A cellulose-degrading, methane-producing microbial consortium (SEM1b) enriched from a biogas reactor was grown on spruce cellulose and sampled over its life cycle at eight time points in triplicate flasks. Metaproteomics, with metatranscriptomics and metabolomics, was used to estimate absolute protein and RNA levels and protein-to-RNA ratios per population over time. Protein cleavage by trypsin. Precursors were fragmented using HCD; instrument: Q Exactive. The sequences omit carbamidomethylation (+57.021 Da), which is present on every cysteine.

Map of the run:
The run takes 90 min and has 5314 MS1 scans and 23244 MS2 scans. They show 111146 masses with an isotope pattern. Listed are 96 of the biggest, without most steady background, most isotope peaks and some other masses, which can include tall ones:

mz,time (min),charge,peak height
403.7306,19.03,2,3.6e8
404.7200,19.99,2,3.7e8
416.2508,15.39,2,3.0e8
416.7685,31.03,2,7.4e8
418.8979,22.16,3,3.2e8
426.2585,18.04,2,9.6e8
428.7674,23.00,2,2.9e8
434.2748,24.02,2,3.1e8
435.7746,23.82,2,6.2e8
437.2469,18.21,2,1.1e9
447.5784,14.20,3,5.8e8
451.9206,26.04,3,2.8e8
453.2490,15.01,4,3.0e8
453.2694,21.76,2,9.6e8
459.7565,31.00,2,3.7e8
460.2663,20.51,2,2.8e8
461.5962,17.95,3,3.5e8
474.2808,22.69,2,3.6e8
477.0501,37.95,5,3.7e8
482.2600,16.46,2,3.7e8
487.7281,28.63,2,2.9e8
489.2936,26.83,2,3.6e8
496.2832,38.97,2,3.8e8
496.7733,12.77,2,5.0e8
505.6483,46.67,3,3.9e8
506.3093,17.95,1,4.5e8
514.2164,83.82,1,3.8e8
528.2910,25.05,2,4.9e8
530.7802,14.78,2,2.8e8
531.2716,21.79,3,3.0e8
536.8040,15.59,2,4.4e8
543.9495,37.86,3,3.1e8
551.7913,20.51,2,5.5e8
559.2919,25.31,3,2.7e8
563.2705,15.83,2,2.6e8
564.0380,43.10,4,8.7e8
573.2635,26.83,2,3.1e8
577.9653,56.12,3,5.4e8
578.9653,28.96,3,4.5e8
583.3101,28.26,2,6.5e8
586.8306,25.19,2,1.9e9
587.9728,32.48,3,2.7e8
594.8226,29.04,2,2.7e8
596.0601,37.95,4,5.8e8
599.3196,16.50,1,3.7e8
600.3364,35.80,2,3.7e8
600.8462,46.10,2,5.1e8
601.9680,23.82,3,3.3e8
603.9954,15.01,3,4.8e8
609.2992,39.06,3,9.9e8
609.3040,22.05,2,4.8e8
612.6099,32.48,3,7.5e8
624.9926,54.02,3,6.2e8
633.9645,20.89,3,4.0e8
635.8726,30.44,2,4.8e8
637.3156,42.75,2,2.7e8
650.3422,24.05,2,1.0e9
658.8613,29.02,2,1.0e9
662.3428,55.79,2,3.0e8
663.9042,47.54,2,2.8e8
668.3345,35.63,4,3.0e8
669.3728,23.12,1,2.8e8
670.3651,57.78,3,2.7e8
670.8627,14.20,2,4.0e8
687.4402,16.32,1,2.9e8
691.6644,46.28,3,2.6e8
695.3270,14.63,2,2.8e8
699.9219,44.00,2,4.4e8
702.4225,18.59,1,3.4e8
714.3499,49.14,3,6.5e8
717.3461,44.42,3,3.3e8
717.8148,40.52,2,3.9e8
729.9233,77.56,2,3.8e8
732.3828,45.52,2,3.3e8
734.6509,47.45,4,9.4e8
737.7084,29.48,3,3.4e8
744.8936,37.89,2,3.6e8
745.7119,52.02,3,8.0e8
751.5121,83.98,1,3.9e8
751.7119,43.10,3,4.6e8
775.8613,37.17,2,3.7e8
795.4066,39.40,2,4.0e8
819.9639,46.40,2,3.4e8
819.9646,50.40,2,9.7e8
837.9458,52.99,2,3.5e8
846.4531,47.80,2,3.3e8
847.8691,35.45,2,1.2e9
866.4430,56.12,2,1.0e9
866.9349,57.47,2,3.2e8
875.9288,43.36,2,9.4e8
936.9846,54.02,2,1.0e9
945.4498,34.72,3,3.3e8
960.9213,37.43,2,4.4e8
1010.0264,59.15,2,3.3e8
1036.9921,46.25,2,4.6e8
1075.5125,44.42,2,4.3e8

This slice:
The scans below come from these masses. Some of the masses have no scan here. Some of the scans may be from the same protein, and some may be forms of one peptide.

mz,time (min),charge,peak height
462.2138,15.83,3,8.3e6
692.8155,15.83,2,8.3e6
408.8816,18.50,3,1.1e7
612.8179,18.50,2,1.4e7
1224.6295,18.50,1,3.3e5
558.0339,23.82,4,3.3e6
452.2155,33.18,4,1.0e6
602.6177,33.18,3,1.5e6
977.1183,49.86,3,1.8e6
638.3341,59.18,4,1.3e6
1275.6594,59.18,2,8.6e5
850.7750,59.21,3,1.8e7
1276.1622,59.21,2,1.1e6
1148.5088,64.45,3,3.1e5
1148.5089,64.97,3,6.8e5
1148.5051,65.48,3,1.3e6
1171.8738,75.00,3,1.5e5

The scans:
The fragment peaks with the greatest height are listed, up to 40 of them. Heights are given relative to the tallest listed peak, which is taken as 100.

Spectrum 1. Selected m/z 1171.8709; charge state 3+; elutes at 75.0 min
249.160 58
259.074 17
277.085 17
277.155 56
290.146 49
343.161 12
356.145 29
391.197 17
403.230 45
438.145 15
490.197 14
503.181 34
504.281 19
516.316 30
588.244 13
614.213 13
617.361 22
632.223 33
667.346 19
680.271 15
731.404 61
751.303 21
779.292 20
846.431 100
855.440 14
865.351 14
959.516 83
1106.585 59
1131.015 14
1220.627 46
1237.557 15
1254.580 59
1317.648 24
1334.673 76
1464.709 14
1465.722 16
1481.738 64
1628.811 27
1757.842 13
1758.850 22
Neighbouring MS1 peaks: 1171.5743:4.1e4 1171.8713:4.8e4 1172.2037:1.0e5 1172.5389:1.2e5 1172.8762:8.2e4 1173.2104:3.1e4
Peak annotations:
846.431 → y7
959.516 → y8
1334.673 → y11
1481.738 → y12
731.404 → y6
1106.585 → y9
1254.580 → b10
249.160 → a2
277.155 → b2
290.146 → y2
1220.627 → y10
403.230 → y3
503.181 → int. PEEM(+15.99)
632.223 → int. PEEM(+15.99)E
516.316 → y4
356.145 → int. PEE
1628.811 → y13
1317.648 → y11-17
617.361 → y5
1758.850 → y14 isotope
779.292 → int. PEEM(+15.99)EF
667.346 → b5
504.281 → b4
391.197 → int. INY
277.085 → int. EM(+15.99)
259.074 → int. EM(+15.99)-18
1465.722 → y12-17 isotope
1237.557 → b10-17
438.145 → int. NYC
1464.709 → y12-17
1757.842 → y14
343.161 → int. IDN
Rank 1: YIINYCLENAPEEM(+15.99)EFFNNFIDNTLLDR, 0.99
From: Asparagine--tRNA ligase (asnS, A3DBI2, Acetivibrio thermocellus)

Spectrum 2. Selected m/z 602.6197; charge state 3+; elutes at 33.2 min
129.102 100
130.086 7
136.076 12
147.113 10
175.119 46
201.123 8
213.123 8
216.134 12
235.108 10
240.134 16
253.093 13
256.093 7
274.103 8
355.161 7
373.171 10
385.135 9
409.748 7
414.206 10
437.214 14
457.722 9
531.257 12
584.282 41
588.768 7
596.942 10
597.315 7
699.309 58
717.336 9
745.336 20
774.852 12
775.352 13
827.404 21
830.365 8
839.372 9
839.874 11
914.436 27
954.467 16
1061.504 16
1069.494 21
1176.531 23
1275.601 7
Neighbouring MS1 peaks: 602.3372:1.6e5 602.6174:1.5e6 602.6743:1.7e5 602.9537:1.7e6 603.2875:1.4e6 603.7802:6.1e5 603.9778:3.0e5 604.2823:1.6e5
Peak annotations:
699.309 → y5
175.119 → y1
584.282 → y4
914.436 → y7
1176.531 → y9
827.404 → y6
745.336 → b7
240.134 → b2-18
1061.504 → y8
437.214 → y3
775.352 → y13(2+) isotope
531.257 → y8(2+)
216.134 → int. SK
774.852 → y13(2+)
839.874 → y14(2+) isotope
235.108 → int. FS
596.942 → precursor-17(3+)
373.171 → b3
414.206 → y6(2+)
717.336 → y12(2+)
839.372 → y14(2+)
457.722 → y7(2+)
274.103 → int. DGT
830.365 → y14-18(2+)
201.123 → int. TV
355.161 → b3-18
588.768 → y9(2+)
256.093 → int. DGT-18
1275.601 → y10
Rank 1: KEDGTVDFSKDFFDR, 0.99
From: Asparagine--tRNA ligase (asnS, A3DBI2, Acetivibrio thermocellus)

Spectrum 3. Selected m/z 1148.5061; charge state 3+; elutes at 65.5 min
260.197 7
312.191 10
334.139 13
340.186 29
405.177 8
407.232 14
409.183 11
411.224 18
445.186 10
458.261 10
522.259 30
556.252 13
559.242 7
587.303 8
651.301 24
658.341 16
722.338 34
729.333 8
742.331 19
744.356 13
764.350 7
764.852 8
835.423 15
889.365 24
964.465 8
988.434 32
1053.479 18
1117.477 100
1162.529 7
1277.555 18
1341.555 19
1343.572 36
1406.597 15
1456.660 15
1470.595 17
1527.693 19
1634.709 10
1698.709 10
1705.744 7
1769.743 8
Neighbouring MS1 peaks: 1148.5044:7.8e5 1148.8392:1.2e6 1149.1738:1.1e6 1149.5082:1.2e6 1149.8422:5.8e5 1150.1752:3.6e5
Peak annotations:
1117.477 → b9
1343.572 → b11
988.434 → b8
340.186 → int. PEI
889.365 → b7
1527.693 → b13
742.331 → b6
1341.555 → y11
411.224 → int. PEIA
1053.479 → b9-64
1470.595 → y12
1456.660 → b12
334.139 → int. FAD
556.252 → b5
409.183 → b4
1698.709 → y14
445.186 → b7(2+)
764.852 → b13(2+) isotope
1769.743 → y15
405.177 → int. AFAD
559.242 → b9(2+)
764.350 → b13(2+)
260.197 → y2
Rank 1: HAAEFWM(+15.99)VEPEIAFADLEDDM(+31.99)ELAEDMLK, 0.55 or HAAEFWM(+15.99)VEPEIAFADLEDDMELAEDM(+31.99)LK, 0.30
From: Asparagine--tRNA ligase (asnS, A3DBI2, Acetivibrio thermocellus)

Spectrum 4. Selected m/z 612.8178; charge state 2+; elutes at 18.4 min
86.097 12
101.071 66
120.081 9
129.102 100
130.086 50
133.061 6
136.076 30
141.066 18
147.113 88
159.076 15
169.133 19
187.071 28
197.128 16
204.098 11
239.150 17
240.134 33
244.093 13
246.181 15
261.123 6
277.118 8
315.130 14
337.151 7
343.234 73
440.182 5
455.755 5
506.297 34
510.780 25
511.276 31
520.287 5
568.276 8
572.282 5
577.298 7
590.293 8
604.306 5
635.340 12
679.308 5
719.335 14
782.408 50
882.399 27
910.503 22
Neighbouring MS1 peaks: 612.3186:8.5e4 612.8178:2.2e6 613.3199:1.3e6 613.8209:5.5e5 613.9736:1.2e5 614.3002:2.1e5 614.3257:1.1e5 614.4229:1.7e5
Peak annotations:
129.102 → y1-18
147.113 → y1
343.234 → y3
101.071 → imm Q
130.086 → y1-17
782.408 → y6
506.297 → y4
511.276 → y8-17(2+)
136.076 → imm Y
187.071 → b2
882.399 → b7
510.780 → y8-18(2+)
910.503 → y7
169.133 → int. PV-28
197.128 → int. PV
246.181 → y2
159.076 → a2
315.130 → b3
719.335 → b6
244.093 → int. DQ
635.340 → y5
120.081 → imm F
277.118 → int. FE
568.276 → int. KFEY
590.293 → b5
577.298 → y9(2+)
261.123 → int. YP
572.282 → b5-18
440.182 → int. FEY
455.755 → y7(2+)
604.306 → precursor-17(2+)
Rank 1: ADQKFEYPVK, 0.99
From: Asparagine--tRNA ligase (asnS, A3DBI2, Acetivibrio thermocellus)

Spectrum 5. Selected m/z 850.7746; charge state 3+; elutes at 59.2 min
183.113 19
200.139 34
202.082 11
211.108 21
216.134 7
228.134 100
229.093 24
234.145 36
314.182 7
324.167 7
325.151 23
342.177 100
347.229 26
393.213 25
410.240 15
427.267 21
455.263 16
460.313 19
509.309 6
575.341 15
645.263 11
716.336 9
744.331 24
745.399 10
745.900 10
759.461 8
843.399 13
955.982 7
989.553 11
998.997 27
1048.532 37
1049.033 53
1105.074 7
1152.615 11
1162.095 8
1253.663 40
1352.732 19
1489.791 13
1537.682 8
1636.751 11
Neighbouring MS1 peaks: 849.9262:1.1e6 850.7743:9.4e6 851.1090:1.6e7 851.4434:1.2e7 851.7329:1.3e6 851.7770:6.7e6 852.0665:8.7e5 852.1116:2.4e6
Peak annotations:
228.134 → b2
342.177 → b3
1049.033 → y19(2+) isotope
1253.663 → y11
1048.532 → y19(2+)
234.145 → y2
200.139 → a2
998.997 → y18(2+)
347.229 → y3
229.093 → int. NN
325.151 → b3-17
427.267 → a4
211.108 → b2-17
460.313 → y4
1352.732 → y12
455.263 → b4
575.341 → y5
1489.791 → y13
1152.615 → y10
989.553 → y9
745.900 → y13(2+) isotope
745.399 → y13(2+)
1162.095 → y21(2+)
759.461 → y7
1105.074 → y20(2+)
216.134 → y2-18
314.182 → a3
324.167 → b3-18
Rank 1: LNNIVSSDFAHVTYTEAIDILSK, 0.99
From: Asparagine--tRNA ligase (asnS, A3DBI2, Acetivibrio thermocellus)

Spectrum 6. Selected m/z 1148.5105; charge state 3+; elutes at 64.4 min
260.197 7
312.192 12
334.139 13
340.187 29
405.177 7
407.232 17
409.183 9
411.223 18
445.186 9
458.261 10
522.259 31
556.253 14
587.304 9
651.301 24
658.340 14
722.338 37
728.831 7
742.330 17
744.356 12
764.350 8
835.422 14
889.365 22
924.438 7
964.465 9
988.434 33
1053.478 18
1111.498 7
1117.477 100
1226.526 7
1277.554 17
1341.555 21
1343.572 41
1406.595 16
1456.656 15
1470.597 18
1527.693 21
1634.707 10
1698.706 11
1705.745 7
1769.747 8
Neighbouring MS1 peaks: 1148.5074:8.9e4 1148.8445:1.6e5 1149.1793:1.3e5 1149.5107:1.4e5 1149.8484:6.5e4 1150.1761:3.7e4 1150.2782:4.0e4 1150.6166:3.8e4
Peak annotations:
1117.477 → b9
1343.572 → b11
988.434 → b8
340.187 → int. PEI
889.365 → b7
1527.693 → b13
1341.555 → y11
411.223 → int. PEIA
1470.597 → y12
1053.478 → b9-64
742.330 → b6
1456.656 → b12
556.253 → b5
334.139 → int. FAD
1698.706 → y14
409.183 → b4
445.186 → b7(2+)
764.350 → b13(2+)
1769.747 → y15
1226.526 → y10
405.177 → int. AFAD
260.197 → y2
728.831 → b12(2+)
1111.498 → y9
924.438 → b8-64
Rank 1: HAAEFWM(+15.99)VEPEIAFADLEDDMELAEDM(+31.99)LK, 0.45 or HAAEFWM(+15.99)VEPEIAFADLEDDM(+31.99)ELAEDMLK, 0.40
From: Asparagine--tRNA ligase (asnS, A3DBI2, Acetivibrio thermocellus)

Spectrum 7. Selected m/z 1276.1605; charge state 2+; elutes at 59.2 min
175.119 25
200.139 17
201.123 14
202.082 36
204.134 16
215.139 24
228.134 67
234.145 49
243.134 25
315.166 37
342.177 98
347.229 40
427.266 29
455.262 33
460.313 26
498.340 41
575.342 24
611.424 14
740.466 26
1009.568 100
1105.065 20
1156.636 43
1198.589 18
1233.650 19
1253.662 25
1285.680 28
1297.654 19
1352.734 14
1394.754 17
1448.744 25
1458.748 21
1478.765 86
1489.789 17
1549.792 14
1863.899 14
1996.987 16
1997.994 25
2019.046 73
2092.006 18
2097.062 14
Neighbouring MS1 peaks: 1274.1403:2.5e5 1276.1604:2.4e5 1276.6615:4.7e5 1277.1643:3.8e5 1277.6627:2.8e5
Peak annotations:
342.177 → b3
228.134 → b2
234.145 → y2
347.229 → y3
455.262 → b4
427.266 → a4
460.313 → y4
1253.662 → y11
1997.994 → y18 isotope
575.342 → y5
1105.065 → y20(2+)
1297.654 → b12
1198.589 → b11
200.139 → a2
1489.789 → y13
1996.987 → y18
1352.734 → y12
Rank 1: LNNIVSSDFAHVTYTEAIDILSK isolated at M+1, 0.99
From: Asparagine--tRNA ligase (asnS, A3DBI2, Acetivibrio thermocellus)

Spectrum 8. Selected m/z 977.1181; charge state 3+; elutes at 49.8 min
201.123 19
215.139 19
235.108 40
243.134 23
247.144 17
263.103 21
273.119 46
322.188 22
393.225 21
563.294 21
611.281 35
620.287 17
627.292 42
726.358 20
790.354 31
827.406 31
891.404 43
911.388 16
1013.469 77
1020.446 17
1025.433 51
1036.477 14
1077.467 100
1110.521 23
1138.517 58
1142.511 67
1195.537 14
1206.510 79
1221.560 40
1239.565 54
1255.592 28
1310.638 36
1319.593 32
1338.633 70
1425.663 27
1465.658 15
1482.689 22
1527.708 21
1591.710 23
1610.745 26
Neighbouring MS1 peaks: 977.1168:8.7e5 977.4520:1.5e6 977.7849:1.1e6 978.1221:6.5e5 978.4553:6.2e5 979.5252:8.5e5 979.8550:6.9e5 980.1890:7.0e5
Peak annotations:
1077.467 → y9
1206.510 → y10
1013.469 → y9-64
1338.633 → b11
1142.511 → y10-64
1138.517 → b9
1239.565 → b10
1025.433 → b8
273.119 → int. SGQ
891.404 → y7
627.292 → y5
235.108 → a2
1221.560 → b10-18
1310.638 → a11
611.281 → b10-18(2+)
1319.593 → y11
790.354 → y6
827.406 → y7-64
1255.592 → y11-64
1425.663 → b12
1610.745 → b14
243.134 → int. LE
1591.710 → y14
1110.521 → a9
1482.689 → b13
322.188 → y2
263.103 → b2
563.294 → y5-64
1527.708 → y14-64
393.225 → y3
726.358 → y6-64
201.123 → int. TV
215.139 → int. LT
1020.446 → y8
620.287 → b10(2+)
911.388 → b7
1465.658 → b13-17
1195.537 → b21(2+)
Rank 1: DFFDRETNLTVSGQLEGETYSM(+15.99)AFR, 0.99
From: Asparagine--tRNA ligase (asnS, A3DBI2, Acetivibrio thermocellus)

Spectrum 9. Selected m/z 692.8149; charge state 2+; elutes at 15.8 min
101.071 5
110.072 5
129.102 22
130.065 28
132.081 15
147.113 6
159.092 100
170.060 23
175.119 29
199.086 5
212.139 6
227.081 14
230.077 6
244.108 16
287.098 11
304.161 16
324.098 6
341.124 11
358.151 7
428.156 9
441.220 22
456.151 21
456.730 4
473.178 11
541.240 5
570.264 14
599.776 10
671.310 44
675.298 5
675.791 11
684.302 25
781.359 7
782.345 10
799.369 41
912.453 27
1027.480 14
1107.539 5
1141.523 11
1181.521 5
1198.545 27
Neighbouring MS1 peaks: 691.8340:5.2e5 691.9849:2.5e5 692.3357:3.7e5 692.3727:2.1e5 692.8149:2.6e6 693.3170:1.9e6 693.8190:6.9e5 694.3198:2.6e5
Peak annotations:
159.092 → imm W
671.310 → y5
799.369 → y6
175.119 → y1
912.453 → y7
1198.545 → y10
684.302 → precursor-17(2+)
441.220 → y3
456.151 → b4-17
244.108 → b2
304.161 → y2
1027.480 → y8
570.264 → y4
341.124 → b3-17
1141.523 → y9
473.178 → b4
287.098 → int. GND
599.776 → y10(2+)
782.345 → y6-17
781.359 → y6-18
358.151 → b3
230.077 → int. ND
101.071 → imm Q
110.072 → imm H
541.240 → b9(2+)
1181.521 → y10-17
456.730 → y7(2+)
Rank 1: WGNDLQTEHER, 0.99
From: Asparagine--tRNA ligase (asnS, A3DBI2, Acetivibrio thermocellus)

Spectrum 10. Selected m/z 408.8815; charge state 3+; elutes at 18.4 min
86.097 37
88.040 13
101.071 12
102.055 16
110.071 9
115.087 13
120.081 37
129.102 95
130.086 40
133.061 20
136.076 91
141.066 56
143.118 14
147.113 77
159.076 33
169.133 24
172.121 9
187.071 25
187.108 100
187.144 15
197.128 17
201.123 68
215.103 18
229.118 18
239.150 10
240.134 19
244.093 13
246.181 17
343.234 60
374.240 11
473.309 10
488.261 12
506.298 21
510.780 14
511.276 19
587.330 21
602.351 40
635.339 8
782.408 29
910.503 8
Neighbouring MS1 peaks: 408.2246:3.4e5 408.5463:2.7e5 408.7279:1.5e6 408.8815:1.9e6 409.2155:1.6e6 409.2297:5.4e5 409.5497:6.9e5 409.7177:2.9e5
Same neutral mass as scan 4, in a different charge state and at about the same time. The peaks in common include that scan's b2, y1, y2, y3, y4, y5, y6 and y7.
Peak annotations:
129.102 → y1-18
136.076 → imm Y
147.113 → y1
343.234 → y3
130.086 → y1-17
120.081 → imm F
159.076 → a2
782.408 → y6
187.071 → b2
169.133 → int. PV-28
506.298 → y4
511.276 → y8-17(2+)
246.181 → y2
197.128 → int. PV
102.055 → imm E
510.780 → y8-18(2+)
88.040 → imm D
244.093 → int. DQ
101.071 → imm Q
172.121 → y3(2+)
910.503 → y7
635.339 → y5
Rank 1: ADQKFEYPVK, 0.99
From: Asparagine--tRNA ligase (asnS, A3DBI2, Acetivibrio thermocellus)

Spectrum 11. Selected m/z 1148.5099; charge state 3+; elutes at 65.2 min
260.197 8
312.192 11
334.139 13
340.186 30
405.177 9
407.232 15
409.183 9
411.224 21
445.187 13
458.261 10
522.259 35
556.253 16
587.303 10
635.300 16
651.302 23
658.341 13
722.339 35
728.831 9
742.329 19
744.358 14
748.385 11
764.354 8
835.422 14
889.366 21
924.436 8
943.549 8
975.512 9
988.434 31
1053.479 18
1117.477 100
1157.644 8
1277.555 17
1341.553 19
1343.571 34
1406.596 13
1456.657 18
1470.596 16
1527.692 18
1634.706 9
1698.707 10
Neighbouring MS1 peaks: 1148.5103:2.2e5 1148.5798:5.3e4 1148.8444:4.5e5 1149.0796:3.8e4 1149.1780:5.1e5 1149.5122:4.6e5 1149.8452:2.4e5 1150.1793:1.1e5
Peak annotations:
1117.477 → b9
1343.571 → b11
988.434 → b8
340.186 → int. PEI
889.366 → b7
411.224 → int. PEIA
1341.553 → y11
742.329 → b6
1053.479 → b9-64
1527.692 → b13
1456.657 → b12
556.253 → b5
1470.596 → y12
334.139 → int. FAD
445.187 → b7(2+)
1698.707 → y14
409.183 → b4
405.177 → int. AFAD
728.831 → b12(2+)
260.197 → y2
764.354 → b13(2+)
924.436 → b8-64
Rank 1: HAAEFWM(+15.99)VEPEIAFADLEDDM(+31.99)ELAEDMLK, 0.75 or HAAEFWM(+15.99)VEPEIAFADLEDDMELAEDM(+31.99)LK, 0.10
From: Asparagine--tRNA ligase (asnS, A3DBI2, Acetivibrio thermocellus)

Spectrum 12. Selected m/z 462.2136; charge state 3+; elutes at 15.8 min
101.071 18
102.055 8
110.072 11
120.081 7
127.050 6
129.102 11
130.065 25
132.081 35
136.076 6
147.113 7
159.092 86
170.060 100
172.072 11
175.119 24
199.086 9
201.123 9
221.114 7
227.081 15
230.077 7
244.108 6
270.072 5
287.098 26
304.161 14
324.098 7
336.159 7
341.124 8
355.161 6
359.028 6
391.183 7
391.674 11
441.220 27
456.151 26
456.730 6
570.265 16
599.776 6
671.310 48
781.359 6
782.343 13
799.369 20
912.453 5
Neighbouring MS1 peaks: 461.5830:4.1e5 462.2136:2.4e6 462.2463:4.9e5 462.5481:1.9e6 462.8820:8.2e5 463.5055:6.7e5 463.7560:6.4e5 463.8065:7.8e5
Same neutral mass as scan 9, at another charge and at about the same time. The peaks in common include scan 9's y2, y3, y4, y5, y6, y7, y7(2+) and y10(2+).
Peak annotations:
159.092 → imm W
671.310 → y5
441.220 → y3
456.151 → b4-17
287.098 → int. GND
175.119 → y1
799.369 → y6
101.071 → imm Q
570.265 → y4
304.161 → y2
782.343 → y6-17
172.072 → int. GN
110.072 → imm H
391.674 → y6-17(2+)
341.124 → b3-17
102.055 → imm E
230.077 → int. ND
221.114 → y3(2+)
336.159 → y5(2+)
391.183 → y6-18(2+)
456.730 → y7(2+)
244.108 → b2
781.359 → y6-18
599.776 → y10(2+)
912.453 → y7
Rank 1: WGNDLQTEHER, 0.99
From: Asparagine--tRNA ligase (asnS, A3DBI2, Acetivibrio thermocellus)

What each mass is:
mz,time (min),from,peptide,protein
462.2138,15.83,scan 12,WGNDLQTEHER,asnS
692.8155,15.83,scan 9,WGNDLQTEHER,asnS
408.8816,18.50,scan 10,ADQKFEYPVK,asnS
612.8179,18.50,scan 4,ADQKFEYPVK,asnS
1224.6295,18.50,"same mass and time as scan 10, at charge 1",ADQKFEYPVK,asnS
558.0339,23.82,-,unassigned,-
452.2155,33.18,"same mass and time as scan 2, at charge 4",KEDGTVDFSKDFFDR,asnS
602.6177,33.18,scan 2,KEDGTVDFSKDFFDR,asnS
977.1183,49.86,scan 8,DFFDRETNLTVSGQLEGETYSM(+15.99)AFR,asnS
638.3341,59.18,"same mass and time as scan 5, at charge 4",LNNIVSSDFAHVTYTEAIDILSK,asnS
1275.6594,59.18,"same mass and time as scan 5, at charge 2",LNNIVSSDFAHVTYTEAIDILSK,asnS
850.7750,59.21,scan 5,LNNIVSSDFAHVTYTEAIDILSK,asnS
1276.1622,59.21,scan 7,LNNIVSSDFAHVTYTEAIDILSK isolated at M+1,asnS
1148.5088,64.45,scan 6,HAAEFWM(+15.99)VEPEIAFADLEDDMELAEDM(+31.99)LK (site uncertain),asnS
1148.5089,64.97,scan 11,HAAEFWM(+15.99)VEPEIAFADLEDDM(+31.99)ELAEDMLK (site uncertain),asnS
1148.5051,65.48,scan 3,HAAEFWM(+15.99)VEPEIAFADLEDDM(+31.99)ELAEDMLK (site uncertain),asnS
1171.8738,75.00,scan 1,YIINYCLENAPEEM(+15.99)EFFNNFIDNTLLDR,asnS

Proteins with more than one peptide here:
- Scans 1, 2, 3, 4, 5, 6, 7, 8, 9, 10, 11 and 12: 7 peptides of Asparagine--tRNA ligase (asnS, A3DBI2, Acetivibrio thermocellus). These scans cover residues 188-222 and 241-341 of its 464 residues.